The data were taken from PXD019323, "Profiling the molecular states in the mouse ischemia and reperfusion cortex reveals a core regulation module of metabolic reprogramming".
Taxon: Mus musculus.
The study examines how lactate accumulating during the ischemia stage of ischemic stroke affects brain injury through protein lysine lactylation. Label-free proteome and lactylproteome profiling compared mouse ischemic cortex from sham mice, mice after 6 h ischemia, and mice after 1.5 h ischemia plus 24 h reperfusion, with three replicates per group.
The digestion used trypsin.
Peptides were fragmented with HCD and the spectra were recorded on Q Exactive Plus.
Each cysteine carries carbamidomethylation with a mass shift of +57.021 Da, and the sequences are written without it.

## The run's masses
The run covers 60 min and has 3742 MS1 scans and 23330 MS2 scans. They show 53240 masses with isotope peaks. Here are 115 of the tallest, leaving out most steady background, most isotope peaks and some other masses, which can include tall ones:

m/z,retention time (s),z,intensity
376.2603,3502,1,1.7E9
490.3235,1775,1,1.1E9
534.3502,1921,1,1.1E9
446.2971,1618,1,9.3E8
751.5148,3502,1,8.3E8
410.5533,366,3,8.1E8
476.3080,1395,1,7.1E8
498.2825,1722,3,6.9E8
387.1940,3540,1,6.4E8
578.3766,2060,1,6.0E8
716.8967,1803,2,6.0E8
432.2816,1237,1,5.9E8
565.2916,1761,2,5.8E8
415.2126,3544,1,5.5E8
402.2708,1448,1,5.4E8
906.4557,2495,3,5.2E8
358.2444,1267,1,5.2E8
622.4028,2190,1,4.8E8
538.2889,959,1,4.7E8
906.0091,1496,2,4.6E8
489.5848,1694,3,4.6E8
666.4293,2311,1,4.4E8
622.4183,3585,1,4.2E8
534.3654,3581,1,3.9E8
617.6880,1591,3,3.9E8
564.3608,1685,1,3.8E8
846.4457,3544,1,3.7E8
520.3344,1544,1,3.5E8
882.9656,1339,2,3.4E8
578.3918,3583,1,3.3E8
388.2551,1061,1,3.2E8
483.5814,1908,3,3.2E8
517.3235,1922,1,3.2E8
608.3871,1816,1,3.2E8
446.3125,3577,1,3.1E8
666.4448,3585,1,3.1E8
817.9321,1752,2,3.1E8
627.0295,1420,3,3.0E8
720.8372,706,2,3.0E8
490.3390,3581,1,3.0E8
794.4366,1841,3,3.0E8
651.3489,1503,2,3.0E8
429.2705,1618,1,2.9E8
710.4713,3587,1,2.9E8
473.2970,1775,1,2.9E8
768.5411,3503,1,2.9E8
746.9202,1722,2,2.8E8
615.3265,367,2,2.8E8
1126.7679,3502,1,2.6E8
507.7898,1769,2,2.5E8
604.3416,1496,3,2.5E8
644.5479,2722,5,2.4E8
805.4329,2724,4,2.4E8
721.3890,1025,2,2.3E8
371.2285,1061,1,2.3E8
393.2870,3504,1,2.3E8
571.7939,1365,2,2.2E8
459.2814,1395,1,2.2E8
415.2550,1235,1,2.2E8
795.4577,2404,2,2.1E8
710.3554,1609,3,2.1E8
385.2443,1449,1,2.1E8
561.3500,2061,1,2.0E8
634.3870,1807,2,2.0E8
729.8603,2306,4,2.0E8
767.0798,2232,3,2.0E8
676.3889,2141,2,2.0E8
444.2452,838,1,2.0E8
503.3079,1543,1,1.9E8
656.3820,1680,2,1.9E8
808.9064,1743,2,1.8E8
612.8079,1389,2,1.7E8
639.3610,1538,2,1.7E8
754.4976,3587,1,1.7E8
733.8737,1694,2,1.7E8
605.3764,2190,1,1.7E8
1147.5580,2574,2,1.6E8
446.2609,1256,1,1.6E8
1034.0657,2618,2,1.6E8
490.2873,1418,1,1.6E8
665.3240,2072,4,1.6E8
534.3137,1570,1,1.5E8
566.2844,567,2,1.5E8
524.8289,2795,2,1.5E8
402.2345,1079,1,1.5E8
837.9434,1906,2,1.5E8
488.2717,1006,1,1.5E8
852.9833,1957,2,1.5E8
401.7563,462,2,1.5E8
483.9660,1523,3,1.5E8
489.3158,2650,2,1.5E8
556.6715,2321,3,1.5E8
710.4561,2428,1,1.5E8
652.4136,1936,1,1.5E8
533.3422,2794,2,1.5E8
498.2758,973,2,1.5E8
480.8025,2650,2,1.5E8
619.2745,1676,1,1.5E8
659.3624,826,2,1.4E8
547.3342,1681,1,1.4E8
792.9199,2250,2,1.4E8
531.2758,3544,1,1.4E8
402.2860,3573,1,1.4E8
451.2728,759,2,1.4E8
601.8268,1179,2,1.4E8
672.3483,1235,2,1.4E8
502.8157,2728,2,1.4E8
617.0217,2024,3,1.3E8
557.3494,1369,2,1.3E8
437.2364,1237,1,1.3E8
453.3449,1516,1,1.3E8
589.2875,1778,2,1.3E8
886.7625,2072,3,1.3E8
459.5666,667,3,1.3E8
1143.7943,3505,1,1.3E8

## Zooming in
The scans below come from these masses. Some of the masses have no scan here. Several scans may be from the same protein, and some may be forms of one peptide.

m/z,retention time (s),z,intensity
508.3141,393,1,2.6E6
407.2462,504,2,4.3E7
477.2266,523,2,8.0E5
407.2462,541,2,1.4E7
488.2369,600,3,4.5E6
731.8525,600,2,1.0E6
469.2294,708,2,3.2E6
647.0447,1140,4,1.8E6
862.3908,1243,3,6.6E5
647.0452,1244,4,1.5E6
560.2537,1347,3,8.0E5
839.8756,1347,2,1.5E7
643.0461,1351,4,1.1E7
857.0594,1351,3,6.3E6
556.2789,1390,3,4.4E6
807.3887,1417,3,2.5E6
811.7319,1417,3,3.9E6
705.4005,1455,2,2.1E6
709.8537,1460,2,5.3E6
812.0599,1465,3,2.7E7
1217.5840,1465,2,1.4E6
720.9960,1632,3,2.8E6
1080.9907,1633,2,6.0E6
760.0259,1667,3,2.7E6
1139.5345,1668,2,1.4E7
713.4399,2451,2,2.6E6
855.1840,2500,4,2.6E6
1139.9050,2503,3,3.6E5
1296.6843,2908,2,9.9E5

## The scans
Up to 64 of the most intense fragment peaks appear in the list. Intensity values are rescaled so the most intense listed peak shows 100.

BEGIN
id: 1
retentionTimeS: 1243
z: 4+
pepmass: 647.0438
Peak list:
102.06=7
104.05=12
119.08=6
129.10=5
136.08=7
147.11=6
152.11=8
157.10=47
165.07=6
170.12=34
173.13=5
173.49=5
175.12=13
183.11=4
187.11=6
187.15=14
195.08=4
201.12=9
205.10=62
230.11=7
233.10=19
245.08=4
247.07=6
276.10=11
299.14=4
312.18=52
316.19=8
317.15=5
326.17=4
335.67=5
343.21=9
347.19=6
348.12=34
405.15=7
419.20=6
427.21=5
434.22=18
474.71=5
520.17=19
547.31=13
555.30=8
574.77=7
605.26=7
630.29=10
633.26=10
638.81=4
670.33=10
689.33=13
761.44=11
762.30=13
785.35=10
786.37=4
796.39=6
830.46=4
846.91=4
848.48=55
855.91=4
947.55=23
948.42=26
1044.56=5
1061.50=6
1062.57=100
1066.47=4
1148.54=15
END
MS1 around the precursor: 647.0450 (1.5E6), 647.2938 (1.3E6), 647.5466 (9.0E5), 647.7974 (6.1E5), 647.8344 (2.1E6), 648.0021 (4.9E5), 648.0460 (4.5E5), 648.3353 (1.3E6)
Candidate peptides:
* M(ox)QEDIEMTK(hib)TQSIYDDKN(deam)HR, 0.30
* another sequence or form, 0.70
Fragment matches: 312.18 -> y2, 948.42 -> y7, 520.17 -> b4, 1148.54 -> y9, 175.12 -> y1, 689.33 -> y11++, 762.30 -> b6, 104.05 -> Imm-M, 276.10 -> b2, 785.35 -> y6, 633.26 -> b5, 630.29 -> y10-NH3++, 670.33 -> y5, 555.30 -> y4, 102.06 -> Imm-E, 574.77 -> y9++, 605.26 -> a5, 405.15 -> b3, 136.08 -> Imm-Y, 1061.50 -> y8, 796.39 -> y12++, 474.71 -> y7++, 317.15 -> int(TQS), 335.67 -> y5++, 427.21 -> y3, 299.14 -> int(TQS-H2O), 846.91 -> y13++, 638.81 -> y10++

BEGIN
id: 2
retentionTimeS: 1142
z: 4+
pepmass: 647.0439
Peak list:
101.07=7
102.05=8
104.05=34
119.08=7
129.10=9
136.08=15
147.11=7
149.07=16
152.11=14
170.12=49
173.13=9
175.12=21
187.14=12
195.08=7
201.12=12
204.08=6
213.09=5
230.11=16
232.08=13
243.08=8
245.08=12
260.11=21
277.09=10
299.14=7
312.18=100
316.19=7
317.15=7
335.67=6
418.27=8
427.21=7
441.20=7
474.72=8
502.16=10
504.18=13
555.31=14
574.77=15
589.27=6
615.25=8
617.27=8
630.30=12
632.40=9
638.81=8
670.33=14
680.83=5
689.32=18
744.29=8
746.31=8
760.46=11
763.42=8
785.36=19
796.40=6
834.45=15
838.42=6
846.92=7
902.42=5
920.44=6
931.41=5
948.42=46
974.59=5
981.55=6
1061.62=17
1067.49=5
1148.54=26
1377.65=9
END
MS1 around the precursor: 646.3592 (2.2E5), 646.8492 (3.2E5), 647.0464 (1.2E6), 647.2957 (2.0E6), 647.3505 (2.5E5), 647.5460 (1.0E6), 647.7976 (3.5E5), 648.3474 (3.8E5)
Candidate peptides:
* MQEDIEM(ox)TK(hib)TQSIYDDKN(deam)HR, 0.35
* another sequence or form, 0.65
Fragment matches: 312.18 -> y2, 948.42 -> y7, 104.05 -> Imm-M, 1148.54 -> y9, 175.12 -> y1, 260.11 -> b2, 785.36 -> y6, 689.32 -> y11++, 230.11 -> int(TQ), 574.77 -> y9++, 136.08 -> Imm-Y, 555.31 -> y4, 670.33 -> y5, 504.18 -> b4, 630.30 -> y10-NH3++, 201.12 -> int(SI), 245.08 -> int(ED), 277.09 -> int(EM(ox)), 1377.65 -> y11, 173.13 -> int(SI-CO), 102.05 -> Imm-E, 474.72 -> y7++, 243.08 -> b2-NH3, 617.27 -> b5, 638.81 -> y10++, 746.31 -> b6, 846.92 -> y13++, 299.14 -> int(TQS-H2O), 427.21 -> y3, 317.15 -> int(TQS), 316.19 -> int(TK(hib)), 101.07 -> Imm-Q, 335.67 -> y5++, 796.40 -> y12++, 838.42 -> y13-NH3++, 920.44 -> y14++, 589.27 -> a5, 680.83 -> y11-NH3++, 931.41 -> y7-NH3

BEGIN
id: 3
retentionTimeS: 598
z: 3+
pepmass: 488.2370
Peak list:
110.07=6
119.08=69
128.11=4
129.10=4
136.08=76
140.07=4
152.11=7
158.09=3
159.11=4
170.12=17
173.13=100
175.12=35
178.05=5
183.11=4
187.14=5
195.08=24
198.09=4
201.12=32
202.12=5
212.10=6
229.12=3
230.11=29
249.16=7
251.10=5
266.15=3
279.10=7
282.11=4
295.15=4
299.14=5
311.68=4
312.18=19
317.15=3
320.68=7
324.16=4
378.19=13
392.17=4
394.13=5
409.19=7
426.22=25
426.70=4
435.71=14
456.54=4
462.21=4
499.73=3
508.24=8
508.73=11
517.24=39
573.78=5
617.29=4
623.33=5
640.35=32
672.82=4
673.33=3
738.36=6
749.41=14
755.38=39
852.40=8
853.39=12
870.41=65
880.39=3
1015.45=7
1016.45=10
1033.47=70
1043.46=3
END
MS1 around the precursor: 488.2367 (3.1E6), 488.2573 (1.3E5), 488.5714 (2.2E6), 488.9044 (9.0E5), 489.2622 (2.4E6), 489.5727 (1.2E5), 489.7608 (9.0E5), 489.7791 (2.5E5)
Candidate peptides:
* TQSIYDDK(hib)NHR, 0.90
Fragment matches: 173.13 -> int(SI-CO), 136.08 -> Imm-Y, 1033.47 -> y7, 870.41 -> y6, 755.38 -> y5, 517.24 -> y7++, 175.12 -> y1, 201.12 -> int(SI), 640.35 -> y4, 230.11 -> b2, 426.22 -> y3, 312.18 -> y2, 435.71 -> y6++, 378.19 -> y5++, 853.39 -> y6-NH3, 508.73 -> y7-NH3++, 1016.45 -> y7-NH3, 508.24 -> y7-H2O++, 852.40 -> y6-H2O, 320.68 -> y4++, 409.19 -> y3-NH3, 1015.45 -> y7-H2O, 279.10 -> int(YD), 110.07 -> Imm-H, 738.36 -> y5-NH3, 212.10 -> b2-H2O, 251.10 -> int(YD-CO), 299.14 -> b3-H2O, 394.13 -> int(YDD), 202.12 -> a2, 573.78 -> y8++, 623.33 -> y4-NH3, 617.29 -> y9++, 426.70 -> y6-H2O++, 183.11 -> int(SI-H2O), 295.15 -> y2-NH3, 317.15 -> b3, 158.09 -> y1-NH3

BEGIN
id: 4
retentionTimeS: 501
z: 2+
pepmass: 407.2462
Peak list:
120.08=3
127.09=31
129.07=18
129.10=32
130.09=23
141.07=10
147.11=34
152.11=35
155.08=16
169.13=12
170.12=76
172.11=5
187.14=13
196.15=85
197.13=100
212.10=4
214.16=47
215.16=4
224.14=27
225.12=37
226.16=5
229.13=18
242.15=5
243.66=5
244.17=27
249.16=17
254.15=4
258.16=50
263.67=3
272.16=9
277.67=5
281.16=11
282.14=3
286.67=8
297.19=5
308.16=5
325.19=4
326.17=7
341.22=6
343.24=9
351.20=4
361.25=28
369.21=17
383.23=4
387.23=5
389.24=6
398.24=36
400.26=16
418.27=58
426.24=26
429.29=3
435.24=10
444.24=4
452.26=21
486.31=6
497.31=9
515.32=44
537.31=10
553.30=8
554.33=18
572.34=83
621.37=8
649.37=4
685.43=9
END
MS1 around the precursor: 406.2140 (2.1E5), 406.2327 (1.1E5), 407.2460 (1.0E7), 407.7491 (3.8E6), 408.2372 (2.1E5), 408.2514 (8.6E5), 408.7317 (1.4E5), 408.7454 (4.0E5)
Candidate peptides:
* QLGPGK(hib)K, 0.90
Fragment matches: 572.34 -> y5, 418.27 -> y3, 258.16 -> y4++, 214.16 -> a2, 515.32 -> y4, 225.12 -> b2-NH3, 398.24 -> p-H2O++, 147.11 -> y1, 129.10 -> y1-H2O, 127.09 -> int(GP-CO), 361.25 -> y2, 244.17 -> int(GK(hib)-CO), 224.14 -> b2-H2O, 426.24 -> int(GPGK(hib)), 130.09 -> y1-NH3, 369.21 -> int(PGK(hib)), 400.26 -> y3-H2O, 155.08 -> int(GP), 281.16 -> b3-H2O, 435.24 -> b5-H2O, 497.31 -> y4-H2O, 272.16 -> int(GK(hib)), 685.43 -> y6, 343.24 -> y2-H2O, 286.67 -> y5++, 242.15 -> b2, 325.19 -> b6-H2O++, 212.10 -> int(GPG), 649.37 -> b6-H2O

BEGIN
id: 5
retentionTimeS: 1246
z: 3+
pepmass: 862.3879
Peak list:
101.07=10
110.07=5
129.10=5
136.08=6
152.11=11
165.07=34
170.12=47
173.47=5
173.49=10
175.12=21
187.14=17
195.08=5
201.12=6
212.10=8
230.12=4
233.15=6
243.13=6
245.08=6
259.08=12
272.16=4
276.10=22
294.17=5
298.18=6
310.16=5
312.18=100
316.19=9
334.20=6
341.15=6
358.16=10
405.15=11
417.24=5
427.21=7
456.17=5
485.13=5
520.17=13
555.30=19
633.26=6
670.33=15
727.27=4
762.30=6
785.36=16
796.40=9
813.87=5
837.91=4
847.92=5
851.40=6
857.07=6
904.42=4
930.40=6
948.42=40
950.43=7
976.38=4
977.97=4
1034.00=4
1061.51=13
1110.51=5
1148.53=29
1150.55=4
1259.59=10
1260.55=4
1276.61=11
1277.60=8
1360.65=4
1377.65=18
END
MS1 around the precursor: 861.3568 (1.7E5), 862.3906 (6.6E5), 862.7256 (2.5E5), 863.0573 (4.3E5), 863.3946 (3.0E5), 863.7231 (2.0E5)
Candidate peptides:
* M(ox)QEDIEMTKTQSIYDDK(hib)N(deam)HR, 0.40
* another sequence or form, 0.60
Fragment matches: 312.18 -> y2, 276.10 -> b2, 175.12 -> y1, 520.17 -> b4, 259.08 -> b2-NH3, 405.15 -> b3, 101.07 -> Imm-Q, 358.16 -> int(EDI), 796.40 -> y12++, 212.10 -> b2-CH4SO, 427.21 -> y3, 136.08 -> Imm-Y, 762.30 -> b6, 633.26 -> b5, 341.15 -> b3-CH4SO, 110.07 -> Imm-H, 294.17 -> y2-H2O, 456.17 -> b4-CH4SO, 976.38 -> b8-H2O, 837.91 -> y13-H2O++

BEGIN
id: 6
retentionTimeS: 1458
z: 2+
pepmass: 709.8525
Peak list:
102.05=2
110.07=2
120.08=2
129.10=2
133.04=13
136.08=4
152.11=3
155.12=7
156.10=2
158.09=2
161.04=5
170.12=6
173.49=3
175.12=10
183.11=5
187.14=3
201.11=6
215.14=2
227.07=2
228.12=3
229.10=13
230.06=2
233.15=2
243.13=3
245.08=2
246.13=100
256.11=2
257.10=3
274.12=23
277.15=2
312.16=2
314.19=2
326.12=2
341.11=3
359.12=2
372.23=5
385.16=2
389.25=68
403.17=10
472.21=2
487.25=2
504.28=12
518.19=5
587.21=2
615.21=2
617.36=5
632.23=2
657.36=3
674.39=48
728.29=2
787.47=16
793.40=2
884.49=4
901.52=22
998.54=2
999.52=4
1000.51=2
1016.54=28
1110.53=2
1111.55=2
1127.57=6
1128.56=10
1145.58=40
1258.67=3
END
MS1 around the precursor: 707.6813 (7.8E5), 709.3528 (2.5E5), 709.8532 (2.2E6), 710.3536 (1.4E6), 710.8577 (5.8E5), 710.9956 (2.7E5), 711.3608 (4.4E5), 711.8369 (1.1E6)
Candidate peptides:
* CLEDNLGIDK(hib)R, 0.90
Fragment matches: 246.13 -> a2, 389.25 -> y2, 674.39 -> y5, 1145.58 -> y9, 1016.54 -> y8, 274.12 -> b2, 901.52 -> y7, 787.47 -> y6, 133.04 -> a1, 504.28 -> y3, 403.17 -> b3, 175.12 -> y1, 1128.56 -> y9-NH3, 1127.57 -> y9-H2O, 518.19 -> b4, 617.36 -> y4, 372.23 -> y2-NH3, 999.52 -> y8-NH3, 884.49 -> y7-NH3, 1258.67 -> y10, 657.36 -> y5-NH3, 341.11 -> int(EDN-H2O), 243.13 -> int(LE), 487.25 -> y3-NH3, 615.21 -> b5-NH3, 245.08 -> int(ED), 998.54 -> y8-H2O, 256.11 -> b2-H2O, 359.12 -> int(EDN), 472.21 -> int(LEDN), 227.07 -> int(ED-H2O), 158.09 -> y1-NH3, 385.16 -> b3-H2O, 215.14 -> int(LE-CO), 728.29 -> b6-NH3, 102.05 -> Imm-E

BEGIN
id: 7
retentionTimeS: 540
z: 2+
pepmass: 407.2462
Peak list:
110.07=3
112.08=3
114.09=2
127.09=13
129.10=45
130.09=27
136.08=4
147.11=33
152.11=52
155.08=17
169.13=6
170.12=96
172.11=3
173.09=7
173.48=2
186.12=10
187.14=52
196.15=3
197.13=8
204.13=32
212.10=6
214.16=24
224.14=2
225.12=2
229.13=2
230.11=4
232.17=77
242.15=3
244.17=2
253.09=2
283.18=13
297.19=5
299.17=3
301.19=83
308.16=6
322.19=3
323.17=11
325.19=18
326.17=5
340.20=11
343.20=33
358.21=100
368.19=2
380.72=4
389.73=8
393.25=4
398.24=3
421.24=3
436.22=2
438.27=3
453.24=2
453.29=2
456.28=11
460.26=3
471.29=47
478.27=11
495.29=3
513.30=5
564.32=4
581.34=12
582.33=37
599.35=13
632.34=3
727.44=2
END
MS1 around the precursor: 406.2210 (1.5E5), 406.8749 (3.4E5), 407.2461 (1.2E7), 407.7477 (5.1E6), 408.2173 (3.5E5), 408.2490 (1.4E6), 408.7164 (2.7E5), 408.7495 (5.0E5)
Candidate peptides:
* K(hib)QLGPGK, 0.90
Fragment matches: 358.21 -> y4, 301.19 -> y3, 187.14 -> a1, 471.29 -> y5, 129.10 -> y1-H2O, 582.33 -> y6-NH3, 343.20 -> b2, 147.11 -> y1, 204.13 -> y2, 130.09 -> y1-NH3, 214.16 -> int(QL-CO), 325.19 -> b2-H2O, 155.08 -> int(GP), 127.09 -> int(GP-CO), 599.35 -> y6, 283.18 -> y3-H2O, 456.28 -> b3, 340.20 -> y4-H2O, 186.12 -> y2-H2O, 212.10 -> int(GPG), 513.30 -> b4, 326.17 -> b2-NH3, 438.27 -> b3-H2O, 242.15 -> int(QL), 398.24 -> p-H2O++, 495.29 -> b4-H2O, 299.17 -> int(QLG)

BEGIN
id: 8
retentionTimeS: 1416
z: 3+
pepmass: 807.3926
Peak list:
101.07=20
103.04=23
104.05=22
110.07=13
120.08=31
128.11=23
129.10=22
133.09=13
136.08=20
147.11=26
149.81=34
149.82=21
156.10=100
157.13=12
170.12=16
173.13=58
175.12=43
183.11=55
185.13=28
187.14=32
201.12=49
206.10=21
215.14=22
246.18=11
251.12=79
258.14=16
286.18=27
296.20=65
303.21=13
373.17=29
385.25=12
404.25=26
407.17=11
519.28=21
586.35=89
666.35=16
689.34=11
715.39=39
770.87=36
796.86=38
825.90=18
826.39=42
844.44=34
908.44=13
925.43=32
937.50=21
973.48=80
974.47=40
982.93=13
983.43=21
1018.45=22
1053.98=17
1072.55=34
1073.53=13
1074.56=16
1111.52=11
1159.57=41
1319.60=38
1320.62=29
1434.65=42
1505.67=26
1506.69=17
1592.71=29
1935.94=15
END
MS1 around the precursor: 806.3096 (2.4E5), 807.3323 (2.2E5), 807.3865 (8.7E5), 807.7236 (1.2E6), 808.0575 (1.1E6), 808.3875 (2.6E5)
Candidate peptides:
* VTLAAN(deam)GK(lac)SADCSVEEEPWKR, 0.85
* another sequence or form, 0.15
Fragment matches: 586.35 -> y4, 973.48 -> y7, 296.20 -> b3-H2O, 173.13 -> a2, 183.11 -> b2-H2O, 201.12 -> b2, 175.12 -> y1, 1434.65 -> y11, 1159.57 -> y9, 715.39 -> y5, 796.86 -> y13++, 1319.60 -> y10, 1072.55 -> y8, 844.44 -> y6, 925.43 -> y15++, 187.14 -> int(TL-CO), 1592.71 -> y13, 373.17 -> int(N(deam)GK(lac)), 185.13 -> int(LA), 286.18 -> int(TLA), 1505.67 -> y12, 215.14 -> int(TL), 1018.45 -> y17++, 983.43 -> y16++ isotope, 1053.98 -> y18++, 258.14 -> int(GK(lac)), 303.21 -> y2, 982.93 -> y16++, 385.25 -> b4, 157.13 -> int(LA-CO)

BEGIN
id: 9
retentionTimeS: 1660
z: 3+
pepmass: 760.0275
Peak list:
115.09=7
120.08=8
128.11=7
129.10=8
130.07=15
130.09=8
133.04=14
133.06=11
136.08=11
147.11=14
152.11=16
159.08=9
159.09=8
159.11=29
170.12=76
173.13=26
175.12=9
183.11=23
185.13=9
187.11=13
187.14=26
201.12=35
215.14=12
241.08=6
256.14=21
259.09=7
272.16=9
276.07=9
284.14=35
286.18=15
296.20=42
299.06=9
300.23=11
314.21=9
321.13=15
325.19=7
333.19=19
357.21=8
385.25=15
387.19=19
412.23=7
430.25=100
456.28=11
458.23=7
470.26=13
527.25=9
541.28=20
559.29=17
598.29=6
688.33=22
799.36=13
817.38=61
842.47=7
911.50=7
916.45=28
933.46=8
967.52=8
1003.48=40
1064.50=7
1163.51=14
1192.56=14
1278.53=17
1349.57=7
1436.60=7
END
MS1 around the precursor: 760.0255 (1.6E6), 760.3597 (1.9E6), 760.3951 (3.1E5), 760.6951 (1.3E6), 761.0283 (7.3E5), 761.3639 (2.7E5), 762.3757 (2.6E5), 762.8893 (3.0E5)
Candidate peptides:
* VTLAAN(deam)GK(hib)SADCSVEEEPWK, 0.90
Fragment matches: 430.25 -> y3, 817.38 -> y6, 296.20 -> b3-H2O, 1003.48 -> y8, 284.14 -> int(PW), 201.12 -> b2, 159.11 -> int(SV-CO), 916.45 -> y7, 187.14 -> int(TL-CO), 173.13 -> a2, 183.11 -> b2-H2O, 688.33 -> y5, 256.14 -> int(PW-CO), 541.28 -> y4-H2O, 387.19 -> int(N(deam)GK(hib)), 333.19 -> y2, 559.29 -> y4, 1278.53 -> y10, 385.25 -> b4, 286.18 -> int(TLA), 147.11 -> y1, 1163.51 -> y9, 133.04 -> Imm-C(cam), 799.36 -> y6-H2O, 187.11 -> int(SV), 215.14 -> int(TL), 456.28 -> b5, 159.08 -> int(SA), 185.13 -> int(LA), 276.07 -> int(DC), 272.16 -> int(GK(hib)), 314.21 -> b3, 129.10 -> y1-H2O, 130.09 -> y1-NH3, 159.09 -> Imm-W, 1349.57 -> y11, 842.47 -> b8, 1436.60 -> y12, 259.09 -> int(EE), 458.23 -> int(AN(deam)GK(hib)), 241.08 -> int(EE-H2O)

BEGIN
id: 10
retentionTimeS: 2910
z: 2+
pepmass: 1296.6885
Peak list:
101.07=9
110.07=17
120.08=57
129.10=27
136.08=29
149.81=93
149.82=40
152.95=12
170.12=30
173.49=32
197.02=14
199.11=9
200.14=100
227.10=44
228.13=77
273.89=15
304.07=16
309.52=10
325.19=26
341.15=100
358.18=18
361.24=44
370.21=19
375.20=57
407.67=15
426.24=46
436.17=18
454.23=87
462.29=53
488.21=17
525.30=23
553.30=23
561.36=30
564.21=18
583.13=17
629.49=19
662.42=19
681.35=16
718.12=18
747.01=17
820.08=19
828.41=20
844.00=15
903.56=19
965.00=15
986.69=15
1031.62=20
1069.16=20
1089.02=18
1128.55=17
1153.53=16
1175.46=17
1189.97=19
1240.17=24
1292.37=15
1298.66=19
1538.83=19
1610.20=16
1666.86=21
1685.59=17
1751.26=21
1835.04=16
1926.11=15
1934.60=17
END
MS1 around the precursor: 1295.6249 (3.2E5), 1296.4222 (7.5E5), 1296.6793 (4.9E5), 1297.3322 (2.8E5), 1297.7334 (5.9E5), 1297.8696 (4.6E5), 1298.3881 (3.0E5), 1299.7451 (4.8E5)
Candidate peptides:
* NLFPENLVQACFQQIQTVTKK(hib), 0.35
* another sequence or form, 0.65
Fragment matches: 341.15 -> int(PEN), 200.14 -> a2, 454.23 -> int(PENL), 228.13 -> b2, 375.20 -> b3, 120.08 -> Imm-F, 462.29 -> y3, 361.24 -> y2, 561.36 -> y4, 553.30 -> int(PENLV), 828.41 -> b7, 1031.62 -> y8, 662.42 -> y5, 903.56 -> y7, 370.21 -> int(QQI), 436.17 -> int(CFQ), 358.18 -> b3-NH3, 488.21 -> int(FPEN), 681.35 -> int(PENLVQ), 101.07 -> Imm-Q

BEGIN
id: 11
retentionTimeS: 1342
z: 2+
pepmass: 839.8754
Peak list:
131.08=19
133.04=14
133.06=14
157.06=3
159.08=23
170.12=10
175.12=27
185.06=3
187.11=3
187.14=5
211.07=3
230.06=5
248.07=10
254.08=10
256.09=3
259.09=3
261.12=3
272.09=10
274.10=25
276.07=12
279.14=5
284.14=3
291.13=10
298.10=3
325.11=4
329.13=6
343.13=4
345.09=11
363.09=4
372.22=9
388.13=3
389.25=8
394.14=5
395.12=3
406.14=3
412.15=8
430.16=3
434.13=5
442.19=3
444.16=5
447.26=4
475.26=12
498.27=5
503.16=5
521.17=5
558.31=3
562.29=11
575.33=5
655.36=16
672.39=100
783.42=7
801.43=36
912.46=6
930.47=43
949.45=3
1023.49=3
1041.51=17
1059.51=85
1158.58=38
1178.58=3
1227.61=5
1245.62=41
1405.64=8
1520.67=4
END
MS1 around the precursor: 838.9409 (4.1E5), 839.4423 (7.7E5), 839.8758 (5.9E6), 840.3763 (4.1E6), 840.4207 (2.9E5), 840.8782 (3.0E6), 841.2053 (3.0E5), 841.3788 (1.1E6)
Candidate peptides:
* SADCSVEEEPWK(hib)R, 0.90
Fragment matches: 672.39 -> y4, 1059.51 -> y7, 930.47 -> y6, 1245.62 -> y9, 1158.58 -> y8, 801.43 -> y5, 175.12 -> y1, 274.10 -> b3, 159.08 -> b2, 131.08 -> a2, 1041.51 -> y7-H2O, 655.36 -> y4-NH3, 133.04 -> Imm-C(cam), 276.07 -> int(DC), 248.07 -> int(CS), 372.22 -> y2-NH3, 1405.64 -> y10, 389.25 -> y2, 783.42 -> y5-H2O, 912.46 -> y6-H2O, 1227.61 -> y9-H2O, 503.16 -> b5-H2O, 521.17 -> b5, 575.33 -> y3, 230.06 -> int(CS-H2O), 434.13 -> b4, 498.27 -> int(PWK(hib)), 1520.67 -> y11, 256.09 -> b3-H2O, 406.14 -> a4, 284.14 -> int(PW), 558.31 -> y3-NH3, 187.11 -> int(SV), 259.09 -> int(EE)

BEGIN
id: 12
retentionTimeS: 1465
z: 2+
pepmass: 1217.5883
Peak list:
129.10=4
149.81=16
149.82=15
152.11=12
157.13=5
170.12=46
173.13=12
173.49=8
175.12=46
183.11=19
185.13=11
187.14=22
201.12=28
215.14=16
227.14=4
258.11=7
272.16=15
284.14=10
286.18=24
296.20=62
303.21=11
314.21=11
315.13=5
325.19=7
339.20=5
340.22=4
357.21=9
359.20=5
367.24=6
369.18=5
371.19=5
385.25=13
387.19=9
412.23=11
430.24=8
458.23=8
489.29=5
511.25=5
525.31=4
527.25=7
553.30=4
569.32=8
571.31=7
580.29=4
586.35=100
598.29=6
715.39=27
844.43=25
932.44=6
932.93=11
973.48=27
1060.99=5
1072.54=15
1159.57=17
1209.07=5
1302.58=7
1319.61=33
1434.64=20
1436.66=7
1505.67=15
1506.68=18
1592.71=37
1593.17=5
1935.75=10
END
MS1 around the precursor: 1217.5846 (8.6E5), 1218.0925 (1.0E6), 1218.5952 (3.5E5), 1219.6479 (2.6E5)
Relative to scan 9, the neutral mass is about 156.10 Da heavier. Recurring here: scan 9's b2, b3 and b4. Moved by the same mass: that scan's y1 to 303.21 (y2 here), y2 to 489.29 (y3 here), y3 to 586.35 (y4 here), y4 to 715.39 (y5 here), y5 to 844.43 (y6 here).
Candidate peptides:
* VTLAAN(deam)GK(hib)SADCSVEEEPWKR, 0.90
Fragment matches: 586.35 -> y4, 296.20 -> b3-H2O, 175.12 -> y1, 1592.71 -> y13, 1319.61 -> y10, 201.12 -> b2, 715.39 -> y5, 973.48 -> y7, 844.43 -> y6, 286.18 -> int(TLA), 187.14 -> int(TL-CO), 1434.64 -> y11, 183.11 -> b2-H2O, 1506.68 -> y12 isotope, 1159.57 -> y9, 215.14 -> int(TL), 272.16 -> int(GK(hib)), 1505.67 -> y12, 1072.54 -> y8, 385.25 -> b4, 173.13 -> a2, 185.13 -> int(LA), 303.21 -> y2, 412.23 -> int(PWK), 314.21 -> b3, 284.14 -> int(PW), 357.21 -> int(TLAA), 387.19 -> int(N(deam)GK(hib)), 569.32 -> y4-NH3, 458.23 -> int(AN(deam)GK(hib)), 1302.58 -> y10-NH3, 258.11 -> int(AAN(deam)), 571.31 -> b6, 367.24 -> b4-H2O, 932.44 -> y15++, 359.20 -> int(GK(hib)S), 1209.07 -> p-NH3++, 1060.99 -> y18++, 489.29 -> y3, 157.13 -> int(LA-CO), 315.13 -> int(AAN(deam)G), 371.19 -> int(LAAN(deam)), 553.30 -> b6-H2O

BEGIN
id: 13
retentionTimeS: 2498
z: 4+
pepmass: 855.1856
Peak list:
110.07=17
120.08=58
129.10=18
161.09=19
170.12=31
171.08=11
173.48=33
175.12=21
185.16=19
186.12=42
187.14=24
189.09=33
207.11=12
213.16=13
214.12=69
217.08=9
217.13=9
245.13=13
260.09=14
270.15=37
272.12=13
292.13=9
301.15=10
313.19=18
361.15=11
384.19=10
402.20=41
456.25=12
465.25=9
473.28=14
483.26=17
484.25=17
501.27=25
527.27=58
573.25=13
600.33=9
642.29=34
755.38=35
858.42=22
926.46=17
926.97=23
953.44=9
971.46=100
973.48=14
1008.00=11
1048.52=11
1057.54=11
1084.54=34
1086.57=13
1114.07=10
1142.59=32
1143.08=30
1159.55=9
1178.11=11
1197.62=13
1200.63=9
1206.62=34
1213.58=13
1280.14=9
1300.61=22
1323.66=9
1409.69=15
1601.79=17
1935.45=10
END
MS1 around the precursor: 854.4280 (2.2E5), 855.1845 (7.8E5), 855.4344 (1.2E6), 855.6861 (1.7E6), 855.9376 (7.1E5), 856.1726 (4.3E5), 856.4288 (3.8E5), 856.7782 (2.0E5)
Candidate peptides:
* TSVNVVGDSFGAGIVYHLSK(hib)SELDTIDSQHR, 0.85
* another sequence or form, 0.15
Fragment matches: 971.46 -> y8, 214.12 -> int(VN), 120.08 -> Imm-F, 527.27 -> y4, 186.12 -> int(VN-CO), 402.20 -> b4, 270.15 -> b3-H2O, 755.38 -> y6, 642.29 -> y5, 1084.54 -> y9, 1206.62 -> y21++, 189.09 -> b2, 1142.59 -> y19++, 501.27 -> b5, 926.97 -> y15++ isotope, 1300.61 -> y11, 175.12 -> y1, 185.16 -> int(IV-CO), 161.09 -> a2, 313.19 -> int(VNV), 926.46 -> y15++, 110.07 -> Imm-H, 484.25 -> b5-NH3, 483.26 -> b5-H2O, 1601.79 -> y13, 1409.69 -> y25++, 260.09 -> int(GDS), 1197.62 -> y21-H2O++, 272.12 -> int(VGD), 213.16 -> int(IV), 1213.58 -> y10, 1057.54 -> y17++, 171.08 -> b2-H2O, 1048.52 -> y17-H2O++, 1008.00 -> y16++, 1178.11 -> y20++, 1114.07 -> y18++, 301.15 -> int(SVN), 384.19 -> b4-H2O, 217.08 -> int(SE), 292.13 -> int(SFG), 1323.66 -> y23++, 600.33 -> b6, 1280.14 -> y22++, 953.44 -> y8-H2O

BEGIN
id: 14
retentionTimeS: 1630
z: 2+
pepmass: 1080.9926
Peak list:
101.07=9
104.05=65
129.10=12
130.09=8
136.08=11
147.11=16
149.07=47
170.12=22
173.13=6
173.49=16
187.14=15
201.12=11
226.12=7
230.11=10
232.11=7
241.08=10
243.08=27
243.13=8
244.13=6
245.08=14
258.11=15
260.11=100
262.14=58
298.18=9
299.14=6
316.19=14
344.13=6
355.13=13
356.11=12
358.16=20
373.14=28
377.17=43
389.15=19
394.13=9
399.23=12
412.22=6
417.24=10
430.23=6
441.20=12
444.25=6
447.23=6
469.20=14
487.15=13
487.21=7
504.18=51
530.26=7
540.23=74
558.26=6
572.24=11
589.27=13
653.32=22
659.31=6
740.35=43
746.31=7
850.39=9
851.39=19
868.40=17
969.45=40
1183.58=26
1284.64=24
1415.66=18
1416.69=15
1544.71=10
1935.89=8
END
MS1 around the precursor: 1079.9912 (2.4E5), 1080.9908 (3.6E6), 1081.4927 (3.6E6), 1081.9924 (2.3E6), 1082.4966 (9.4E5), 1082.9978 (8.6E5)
Candidate peptides:
* MQEDIEMTK(hib)TQSIYDDK, 0.90
Fragment matches: 260.11 -> b2, 540.23 -> y4, 104.05 -> Imm-M, 262.14 -> y2, 504.18 -> b4, 377.17 -> y3, 740.35 -> y6, 969.45 -> y8, 373.14 -> int(QED), 243.08 -> b2-NH3, 1183.58 -> y9, 1284.64 -> y10, 653.32 -> y5, 358.16 -> int(EDI), 851.39 -> y7-NH3, 389.15 -> b3, 1415.66 -> y11, 868.40 -> y7, 147.11 -> y1, 258.11 -> int(QE), 316.19 -> int(TK(hib)), 245.08 -> int(ED), 487.15 -> b4-NH3, 355.13 -> int(QED-H2O), 129.10 -> y1-H2O, 399.23 -> int(TK(hib)T-H2O), 136.08 -> Imm-Y, 201.12 -> int(SI), 417.24 -> int(TK(hib)T), 230.11 -> int(TQ), 1544.71 -> y12, 394.13 -> int(YDD), 850.39 -> y7-H2O, 298.18 -> int(TK(hib)-H2O), 101.07 -> Imm-Q, 130.09 -> y1-NH3, 243.13 -> int(IE), 746.31 -> b6, 232.11 -> a2, 444.25 -> int(K(hib)TQ), 244.13 -> y2-H2O, 430.23 -> int(TQSI), 173.13 -> int(SI-CO)

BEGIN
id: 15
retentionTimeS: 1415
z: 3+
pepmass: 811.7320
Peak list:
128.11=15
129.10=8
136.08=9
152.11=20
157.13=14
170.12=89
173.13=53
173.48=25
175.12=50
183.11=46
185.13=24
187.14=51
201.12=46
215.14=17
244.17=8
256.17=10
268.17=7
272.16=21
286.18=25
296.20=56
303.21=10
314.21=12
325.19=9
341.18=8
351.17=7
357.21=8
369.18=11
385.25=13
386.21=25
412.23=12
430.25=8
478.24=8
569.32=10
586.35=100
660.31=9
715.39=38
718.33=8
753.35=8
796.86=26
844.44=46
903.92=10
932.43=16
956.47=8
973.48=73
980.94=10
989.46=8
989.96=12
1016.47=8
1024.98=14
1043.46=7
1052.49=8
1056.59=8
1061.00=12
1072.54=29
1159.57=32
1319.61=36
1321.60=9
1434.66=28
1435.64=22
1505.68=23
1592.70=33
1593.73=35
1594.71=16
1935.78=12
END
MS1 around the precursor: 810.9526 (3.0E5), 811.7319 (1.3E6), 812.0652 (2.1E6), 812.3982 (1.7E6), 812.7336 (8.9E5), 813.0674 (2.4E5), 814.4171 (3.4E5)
Compared with scan 12, this peptide measures about 0.99 Da lighter. Shared peaks include that scan's y6, y7, y8, y9, y10, y12, y13 and y15++.
Candidate peptides:
* VTLAANGK(hib)SADCSVEEEPWKR, 0.90
Fragment matches: 586.35 -> y4, 973.48 -> y7, 296.20 -> b3-H2O, 173.13 -> a2, 187.14 -> int(TL-CO), 175.12 -> y1, 183.11 -> b2-H2O, 201.12 -> b2, 844.44 -> y6, 715.39 -> y5, 1319.61 -> y10, 1592.70 -> y13, 1159.57 -> y9, 1072.54 -> y8, 796.86 -> y13++, 286.18 -> int(TLA), 386.21 -> int(NGK(hib)), 185.13 -> int(LA), 1505.68 -> y12, 272.16 -> int(GK(hib)), 215.14 -> int(TL), 932.43 -> y15++, 157.13 -> int(LA-CO), 1024.98 -> y17++, 385.25 -> b4, 989.96 -> y16++ isotope, 412.23 -> b8-H2O++, 314.21 -> b3, 256.17 -> int(LAA), 569.32 -> y4-NH3, 903.92 -> y14++, 980.94 -> y16-NH3++, 303.21 -> y2, 660.31 -> y10++, 989.46 -> y16++, 244.17 -> int(GK(hib)-CO), 478.24 -> y7-H2O++, 1016.47 -> y17-NH3++, 753.35 -> y12++, 268.17 -> int(TLA-H2O)

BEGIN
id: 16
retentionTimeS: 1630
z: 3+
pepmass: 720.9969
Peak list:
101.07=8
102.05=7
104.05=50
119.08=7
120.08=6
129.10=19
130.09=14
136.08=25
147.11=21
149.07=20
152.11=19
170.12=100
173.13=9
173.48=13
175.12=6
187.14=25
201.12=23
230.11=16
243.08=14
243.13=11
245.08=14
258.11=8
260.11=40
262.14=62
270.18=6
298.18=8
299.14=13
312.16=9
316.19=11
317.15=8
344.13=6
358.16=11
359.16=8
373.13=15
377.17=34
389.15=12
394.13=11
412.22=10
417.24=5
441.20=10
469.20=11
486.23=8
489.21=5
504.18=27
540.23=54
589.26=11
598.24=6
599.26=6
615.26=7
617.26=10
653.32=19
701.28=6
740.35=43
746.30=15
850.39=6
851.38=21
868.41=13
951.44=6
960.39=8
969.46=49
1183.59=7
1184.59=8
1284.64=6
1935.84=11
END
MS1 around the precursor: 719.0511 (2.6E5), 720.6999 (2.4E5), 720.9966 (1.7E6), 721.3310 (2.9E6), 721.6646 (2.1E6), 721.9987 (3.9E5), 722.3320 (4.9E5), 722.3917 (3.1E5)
Same neutral mass as scan 14, at another charge and at about the same time. Recurring here: that scan's y3, y4, y5, y6, y7, y8, y9 and y10.
Candidate peptides:
* MQEDIEMTK(hib)TQSIYDDK, 0.90
Fragment matches: 262.14 -> y2, 540.23 -> y4, 104.05 -> Imm-M, 969.46 -> y8, 740.35 -> y6, 260.11 -> b2, 377.17 -> y3, 504.18 -> b4, 136.08 -> Imm-Y, 201.12 -> int(SI), 851.38 -> y7-NH3, 147.11 -> y1, 129.10 -> y1-H2O, 653.32 -> y5, 230.11 -> int(TQ), 746.30 -> b6, 373.13 -> int(QED), 130.09 -> y1-NH3, 245.08 -> int(ED), 243.08 -> b2-NH3, 299.14 -> int(TQS-H2O), 868.41 -> y7, 389.15 -> b3, 394.13 -> int(YDD), 358.16 -> int(EDI), 316.19 -> int(TK(hib)), 243.13 -> int(IE), 589.26 -> a5, 617.26 -> b5, 173.13 -> int(SI-CO), 317.15 -> int(TQS), 101.07 -> Imm-Q, 1184.59 -> y9 isotope, 298.18 -> int(TK(hib)-H2O), 960.39 -> b8-H2O, 359.16 -> y3-H2O, 258.11 -> int(QE), 1183.59 -> y9, 102.05 -> Imm-E, 951.44 -> y15++, 1284.64 -> y10, 850.39 -> y7-H2O, 599.26 -> b5-H2O, 417.24 -> int(TK(hib)T)

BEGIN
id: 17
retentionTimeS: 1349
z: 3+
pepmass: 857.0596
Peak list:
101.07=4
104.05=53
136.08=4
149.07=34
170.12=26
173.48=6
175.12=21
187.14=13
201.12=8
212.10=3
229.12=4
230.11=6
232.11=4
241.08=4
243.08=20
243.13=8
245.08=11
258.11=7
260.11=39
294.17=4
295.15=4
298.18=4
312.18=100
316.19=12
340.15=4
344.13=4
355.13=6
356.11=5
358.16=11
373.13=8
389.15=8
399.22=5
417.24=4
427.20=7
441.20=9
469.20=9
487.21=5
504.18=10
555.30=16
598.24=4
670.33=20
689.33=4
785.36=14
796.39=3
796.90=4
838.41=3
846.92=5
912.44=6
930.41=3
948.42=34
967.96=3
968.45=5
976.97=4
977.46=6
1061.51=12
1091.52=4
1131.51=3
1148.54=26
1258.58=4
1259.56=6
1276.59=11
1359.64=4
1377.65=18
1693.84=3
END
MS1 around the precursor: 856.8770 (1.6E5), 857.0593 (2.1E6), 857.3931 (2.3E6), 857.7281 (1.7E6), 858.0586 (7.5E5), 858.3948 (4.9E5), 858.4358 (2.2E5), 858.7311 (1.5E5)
Candidate peptides:
* MQEDIEMTK(hib)TQSIYDDKN(deam)HR, 0.40
* another sequence or form, 0.60
Fragment matches: 312.18 -> y2, 104.05 -> Imm-M, 260.11 -> b2, 948.42 -> y7, 1148.54 -> y9, 175.12 -> y1, 670.33 -> y5, 243.08 -> b2-NH3, 1377.65 -> y11, 555.30 -> y4, 785.36 -> y6, 1061.51 -> y8, 316.19 -> int(TK(hib)), 358.16 -> int(EDI), 245.08 -> int(ED), 1276.59 -> y10, 504.18 -> b4, 201.12 -> int(SI), 373.13 -> int(QED), 389.15 -> b3, 243.13 -> int(IE), 258.11 -> int(QE), 427.20 -> y3, 230.11 -> int(TQ), 1259.56 -> y10-NH3, 912.44 -> y14++, 355.13 -> int(QED-H2O), 399.22 -> int(TK(hib)T-H2O), 846.92 -> y13++, 487.21 -> int(EDIE), 968.45 -> y15-NH3++, 101.07 -> Imm-Q, 417.24 -> int(TK(hib)T), 294.17 -> y2-H2O, 340.15 -> int(EDI-H2O), 976.97 -> y15++, 229.12 -> int(DI), 136.08 -> Imm-Y, 1359.64 -> y11-H2O, 232.11 -> a2, 298.18 -> int(TK(hib)-H2O), 295.15 -> y2-NH3, 689.33 -> y11++, 1258.58 -> y10-H2O, 967.96 -> y15-H2O++, 1131.51 -> y9-NH3, 796.39 -> y12++, 838.41 -> y13-NH3++, 930.41 -> y7-H2O, 212.10 -> int(TQ-H2O)

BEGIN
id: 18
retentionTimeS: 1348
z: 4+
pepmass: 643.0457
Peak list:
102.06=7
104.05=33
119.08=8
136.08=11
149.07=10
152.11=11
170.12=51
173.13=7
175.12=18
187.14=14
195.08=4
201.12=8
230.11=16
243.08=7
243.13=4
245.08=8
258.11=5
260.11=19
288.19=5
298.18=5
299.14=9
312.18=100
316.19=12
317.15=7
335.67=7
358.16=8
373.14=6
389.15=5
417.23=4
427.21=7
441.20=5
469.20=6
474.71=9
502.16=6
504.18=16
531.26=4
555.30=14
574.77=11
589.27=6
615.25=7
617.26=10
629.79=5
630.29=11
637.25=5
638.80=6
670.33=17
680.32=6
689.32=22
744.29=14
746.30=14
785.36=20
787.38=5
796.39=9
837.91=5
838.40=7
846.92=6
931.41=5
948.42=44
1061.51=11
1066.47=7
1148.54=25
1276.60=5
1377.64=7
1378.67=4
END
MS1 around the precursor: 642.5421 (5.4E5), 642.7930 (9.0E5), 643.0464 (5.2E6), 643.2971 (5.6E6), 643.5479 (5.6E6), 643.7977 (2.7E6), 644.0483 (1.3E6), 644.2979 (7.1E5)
Candidate peptides:
* MQEDIEMTKTQSIYDDK(hib)N(deam)HR, 0.40
* another sequence or form, 0.60
Fragment matches: 312.18 -> y2, 104.05 -> Imm-M, 260.11 -> b2, 175.12 -> y1, 504.18 -> b4, 746.30 -> b6, 136.08 -> Imm-Y, 617.26 -> b5, 796.39 -> y12++, 299.14 -> int(TQS-H2O), 358.16 -> int(EDI), 427.21 -> y3, 102.06 -> Imm-E, 317.15 -> int(TQS), 838.40 -> y13-NH3++, 243.08 -> b2-NH3, 589.27 -> a5, 373.14 -> int(QED), 846.92 -> y13++, 389.15 -> b3, 837.91 -> y13-H2O++, 787.38 -> y12-H2O++, 531.26 -> y12+++

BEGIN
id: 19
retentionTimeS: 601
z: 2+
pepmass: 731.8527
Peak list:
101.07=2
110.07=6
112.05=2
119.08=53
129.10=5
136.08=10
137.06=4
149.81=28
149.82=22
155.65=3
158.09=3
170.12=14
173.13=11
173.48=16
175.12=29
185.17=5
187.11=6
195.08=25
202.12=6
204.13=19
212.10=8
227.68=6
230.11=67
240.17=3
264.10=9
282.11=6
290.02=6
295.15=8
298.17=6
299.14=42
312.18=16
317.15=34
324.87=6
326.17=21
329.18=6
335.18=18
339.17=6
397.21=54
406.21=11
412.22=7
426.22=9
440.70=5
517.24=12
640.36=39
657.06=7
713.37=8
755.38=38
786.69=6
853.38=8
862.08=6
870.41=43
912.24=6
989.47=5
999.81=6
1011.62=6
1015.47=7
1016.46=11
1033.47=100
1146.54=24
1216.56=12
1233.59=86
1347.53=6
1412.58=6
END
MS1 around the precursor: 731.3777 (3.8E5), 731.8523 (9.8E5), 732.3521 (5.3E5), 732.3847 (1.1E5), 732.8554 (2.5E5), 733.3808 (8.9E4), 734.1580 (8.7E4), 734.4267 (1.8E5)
The same neutral mass as scan 3, at another charge and at about the same time. Recurring here: that scan's y1, y2, y3, y4, y5, y6, y7 and y7++.
Candidate peptides:
* TQSIYDDK(hib)NHR, 0.90
Fragment matches: 1033.47 -> y7, 1233.59 -> y9, 230.11 -> b2, 870.41 -> y6, 299.14 -> b3-H2O, 640.36 -> y4, 755.38 -> y5, 317.15 -> b3, 175.12 -> y1, 312.18 -> y2, 517.24 -> y7++, 1216.56 -> y9-NH3, 136.08 -> Imm-Y, 426.22 -> y3, 853.38 -> y6-NH3, 212.10 -> b2-H2O, 295.15 -> y2-NH3, 412.22 -> b4-H2O, 1015.47 -> y7-H2O, 202.12 -> a2, 329.18 -> int(K(hib)N), 110.07 -> Imm-H, 158.09 -> y1-NH3, 101.07 -> Imm-Q

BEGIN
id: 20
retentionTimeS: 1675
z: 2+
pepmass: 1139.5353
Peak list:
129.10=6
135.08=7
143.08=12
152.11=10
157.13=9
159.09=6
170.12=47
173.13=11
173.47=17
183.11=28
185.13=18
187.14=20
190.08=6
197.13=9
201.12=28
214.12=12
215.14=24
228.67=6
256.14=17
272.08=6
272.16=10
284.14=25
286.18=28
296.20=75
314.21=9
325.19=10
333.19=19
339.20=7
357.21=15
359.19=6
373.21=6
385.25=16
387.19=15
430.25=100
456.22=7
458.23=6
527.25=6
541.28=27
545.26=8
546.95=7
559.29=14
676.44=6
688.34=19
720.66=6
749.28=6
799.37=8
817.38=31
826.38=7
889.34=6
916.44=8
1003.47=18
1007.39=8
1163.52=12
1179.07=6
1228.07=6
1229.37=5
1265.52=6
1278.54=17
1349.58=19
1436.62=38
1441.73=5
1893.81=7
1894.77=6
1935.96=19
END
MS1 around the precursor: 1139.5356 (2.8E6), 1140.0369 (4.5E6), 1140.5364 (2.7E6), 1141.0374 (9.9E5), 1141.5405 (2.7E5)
Same neutral mass as scan 9, at another charge and at about the same time. Shared peaks include that scan's y5, y6, y7, y8, y9, y10, y11 and y12.
Candidate peptides:
* VTLAAN(deam)GK(hib)SADCSVEEEPWK, 0.90
Fragment matches: 430.25 -> y3, 296.20 -> b3-H2O, 1436.62 -> y12, 817.38 -> y6, 201.12 -> b2, 183.11 -> b2-H2O, 286.18 -> int(TLA), 541.28 -> y4-H2O, 284.14 -> int(PW), 215.14 -> int(TL), 187.14 -> int(TL-CO), 688.34 -> y5, 1349.58 -> y11, 333.19 -> y2, 1003.47 -> y8, 185.13 -> int(LA), 1278.54 -> y10, 256.14 -> int(PW-CO), 385.25 -> b4, 357.21 -> int(TLAA), 387.19 -> int(N(deam)GK(hib)), 559.29 -> y4, 1163.52 -> y9, 143.08 -> int(AA), 173.13 -> a2, 272.16 -> int(GK(hib)), 157.13 -> int(LA-CO), 197.13 -> int(TL-H2O), 314.21 -> b3, 799.37 -> y6-H2O, 916.44 -> y7, 1893.81 -> y16, 359.19 -> int(GK(hib)S), 129.10 -> y1-H2O, 159.09 -> Imm-W, 458.23 -> int(AN(deam)GK(hib)), 373.21 -> int(K(hib)SA)

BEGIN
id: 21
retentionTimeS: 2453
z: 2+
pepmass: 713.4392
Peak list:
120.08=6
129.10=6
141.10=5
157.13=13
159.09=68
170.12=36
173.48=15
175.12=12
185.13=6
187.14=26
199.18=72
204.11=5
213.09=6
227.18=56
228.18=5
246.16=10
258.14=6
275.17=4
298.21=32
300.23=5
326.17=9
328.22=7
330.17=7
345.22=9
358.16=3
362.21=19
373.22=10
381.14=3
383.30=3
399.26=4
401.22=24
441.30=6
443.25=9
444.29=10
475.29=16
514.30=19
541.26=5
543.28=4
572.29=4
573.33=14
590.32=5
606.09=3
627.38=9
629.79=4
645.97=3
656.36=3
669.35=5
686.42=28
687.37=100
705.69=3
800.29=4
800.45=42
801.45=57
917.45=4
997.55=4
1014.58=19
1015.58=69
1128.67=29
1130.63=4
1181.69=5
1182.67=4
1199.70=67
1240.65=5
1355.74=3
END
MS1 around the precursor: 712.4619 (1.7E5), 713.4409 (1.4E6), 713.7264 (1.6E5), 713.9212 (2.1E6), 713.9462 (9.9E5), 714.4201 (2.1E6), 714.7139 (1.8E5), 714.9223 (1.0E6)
Candidate peptides:
* IIAIK(hib)DLEVVAR, 0.90
Fragment matches: 199.18 -> a2, 1015.58 -> y8, 1199.70 -> y10, 801.45 -> y7, 227.18 -> b2, 298.21 -> b3, 1128.67 -> y9, 686.42 -> y6, 401.22 -> y7++, 573.33 -> y5, 157.13 -> int(IA-CO), 175.12 -> y1, 444.29 -> y4, 246.16 -> y2, 345.22 -> y3, 443.25 -> int(IK(hib)D), 330.17 -> int(K(hib)D), 328.22 -> int(IK(hib)), 185.13 -> int(IA), 300.23 -> int(IK(hib)-CO), 1181.69 -> y10-H2O, 399.26 -> int(AIK(hib)), 997.55 -> y8-H2O, 572.29 -> int(K(hib)DLE), 1182.67 -> y10-NH3, 358.16 -> int(DLE)

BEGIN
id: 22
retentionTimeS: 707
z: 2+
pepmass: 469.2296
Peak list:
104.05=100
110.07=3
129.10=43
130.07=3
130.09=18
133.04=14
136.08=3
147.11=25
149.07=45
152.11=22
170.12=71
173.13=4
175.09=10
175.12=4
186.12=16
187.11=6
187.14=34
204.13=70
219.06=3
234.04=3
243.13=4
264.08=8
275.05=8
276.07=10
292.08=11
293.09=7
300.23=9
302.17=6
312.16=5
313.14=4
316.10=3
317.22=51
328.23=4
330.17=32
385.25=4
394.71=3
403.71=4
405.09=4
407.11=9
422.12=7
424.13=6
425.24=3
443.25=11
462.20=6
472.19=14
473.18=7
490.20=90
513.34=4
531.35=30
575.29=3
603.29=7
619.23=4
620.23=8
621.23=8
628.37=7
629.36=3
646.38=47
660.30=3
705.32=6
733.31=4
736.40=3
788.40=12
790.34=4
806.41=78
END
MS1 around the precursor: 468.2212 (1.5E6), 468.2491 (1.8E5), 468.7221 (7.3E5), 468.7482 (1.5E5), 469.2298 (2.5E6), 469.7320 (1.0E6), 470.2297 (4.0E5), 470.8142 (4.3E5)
Candidate peptides:
* MCDK(hib)LGK, 0.90
Fragment matches: 104.05 -> Imm-M, 490.20 -> int(CDK(hib)), 806.41 -> y6, 204.13 -> y2, 317.22 -> y3, 646.38 -> y5, 129.10 -> y1-H2O, 330.17 -> int(DK(hib)), 531.35 -> y4, 147.11 -> y1, 130.09 -> y1-NH3, 186.12 -> y2-H2O, 133.04 -> Imm-C(cam), 788.40 -> y6-H2O, 443.25 -> int(DK(hib)L), 292.08 -> b2, 276.07 -> int(CD), 407.11 -> b3, 300.23 -> int(K(hib)L-CO), 264.08 -> a2, 628.37 -> y5-H2O, 187.11 -> y2-NH3, 302.17 -> int(DK(hib)-CO), 328.23 -> int(K(hib)L), 513.34 -> y4-H2O, 403.71 -> y6++, 385.25 -> int(K(hib)LG), 394.71 -> y6-H2O++

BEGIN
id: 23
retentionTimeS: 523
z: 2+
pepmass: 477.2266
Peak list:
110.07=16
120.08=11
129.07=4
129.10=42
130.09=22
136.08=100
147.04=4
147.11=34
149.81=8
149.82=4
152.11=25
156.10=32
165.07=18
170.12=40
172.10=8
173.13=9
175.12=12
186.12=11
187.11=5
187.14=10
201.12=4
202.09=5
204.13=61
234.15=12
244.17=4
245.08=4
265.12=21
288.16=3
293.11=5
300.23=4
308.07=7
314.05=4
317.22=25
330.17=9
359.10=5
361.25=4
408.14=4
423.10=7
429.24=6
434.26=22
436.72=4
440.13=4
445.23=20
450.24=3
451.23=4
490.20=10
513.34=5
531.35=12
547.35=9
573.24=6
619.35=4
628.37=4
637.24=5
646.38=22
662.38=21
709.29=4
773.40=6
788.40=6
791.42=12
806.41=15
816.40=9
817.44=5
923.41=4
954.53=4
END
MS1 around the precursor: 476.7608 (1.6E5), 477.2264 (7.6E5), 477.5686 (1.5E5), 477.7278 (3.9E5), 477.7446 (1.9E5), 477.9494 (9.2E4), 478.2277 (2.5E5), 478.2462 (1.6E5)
Compared with scan 22, this peptide measures about 15.99 Da heavier. Recurring here: scan 22's y1, y2, y3, y4, y5 and y6. Moved by the same mass: scan 22's b2 to 308.07, b3 to 423.10.
Candidate peptides:
* M(ox)CDK(hib)LGK, 0.90
Fragment matches: 204.13 -> y2, 129.10 -> y1-H2O, 147.11 -> y1, 317.22 -> y3, 130.09 -> y1-NH3, 646.38 -> y5, 445.23 -> p-CH4SO++, 806.41 -> y6, 531.35 -> y4, 186.12 -> y2-H2O, 490.20 -> int(CDK(hib)), 423.10 -> b3, 308.07 -> b2, 788.40 -> y6-H2O, 573.24 -> b4-CH4SO, 513.34 -> y4-H2O, 187.11 -> y2-NH3, 359.10 -> b3-CH4SO, 628.37 -> y5-H2O

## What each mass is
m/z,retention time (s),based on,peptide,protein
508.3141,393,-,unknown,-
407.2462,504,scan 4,QLGPGK(hib)K,Slc1a2
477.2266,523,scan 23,M(ox)CDK(hib)LGK,Slc1a2
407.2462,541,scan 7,K(hib)QLGPGK,Slc1a2
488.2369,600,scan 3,TQSIYDDK(hib)NHR,Slc1a2
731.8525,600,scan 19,TQSIYDDK(hib)NHR,Slc1a2
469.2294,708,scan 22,MCDK(hib)LGK,Slc1a2
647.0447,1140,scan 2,MQEDIEM(ox)TK(hib)TQSIYDDKN(deam)HR (only a guess),"Slc1a2, if the peptide is right"
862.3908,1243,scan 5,M(ox)QEDIEMTKTQSIYDDK(hib)N(deam)HR (only a guess),"Slc1a2, if the peptide is right"
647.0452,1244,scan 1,M(ox)QEDIEMTK(hib)TQSIYDDKN(deam)HR (only a guess),"Slc1a2, if the peptide is right"
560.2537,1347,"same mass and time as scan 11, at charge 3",SADCSVEEEPWK(hib)R,Slc1a2
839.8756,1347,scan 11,SADCSVEEEPWK(hib)R,Slc1a2
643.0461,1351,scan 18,MQEDIEMTKTQSIYDDK(hib)N(deam)HR (only a guess),"Slc1a2, if the peptide is right"
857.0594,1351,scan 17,MQEDIEMTK(hib)TQSIYDDKN(deam)HR (only a guess),"Slc1a2, if the peptide is right"
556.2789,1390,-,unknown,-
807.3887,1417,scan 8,VTLAAN(deam)GK(lac)SADCSVEEEPWKR,Slc1a2
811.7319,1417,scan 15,VTLAANGK(hib)SADCSVEEEPWKR,Slc1a2
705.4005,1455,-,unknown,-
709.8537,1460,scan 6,CLEDNLGIDK(hib)R,Slc1a2
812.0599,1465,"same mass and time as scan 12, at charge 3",VTLAAN(deam)GK(hib)SADCSVEEEPWKR,Slc1a2
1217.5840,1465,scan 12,VTLAAN(deam)GK(hib)SADCSVEEEPWKR,Slc1a2
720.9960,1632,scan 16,MQEDIEMTK(hib)TQSIYDDK,Slc1a2
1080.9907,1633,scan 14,MQEDIEMTK(hib)TQSIYDDK,Slc1a2
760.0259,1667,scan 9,VTLAAN(deam)GK(hib)SADCSVEEEPWK,Slc1a2
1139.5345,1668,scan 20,VTLAAN(deam)GK(hib)SADCSVEEEPWK,Slc1a2
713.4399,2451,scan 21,IIAIK(hib)DLEVVAR,Slc1a2
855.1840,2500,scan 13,TSVNVVGDSFGAGIVYHLSK(hib)SELDTIDSQHR,Slc1a2
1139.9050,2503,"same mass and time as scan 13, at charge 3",TSVNVVGDSFGAGIVYHLSK(hib)SELDTIDSQHR,Slc1a2
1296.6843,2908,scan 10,NLFPENLVQACFQQIQTVTKK(hib) (only a guess),"Slc1a2, if the peptide is right"

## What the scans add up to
- Scans 3, 4, 6, 7, 8, 9, 11, 12, 13, 14, 15, 16, 19, 20, 21, 22 and 23: 11 peptides of Excitatory amino acid transporter 2 (Slc1a2, P43006). These scans cover residues 37-43, 151-158, 299-310, 373-383, 478-528 and 550-570 of its 572 residues. Scans 1, 2, 5, 10, 17 and 18 may belong here too.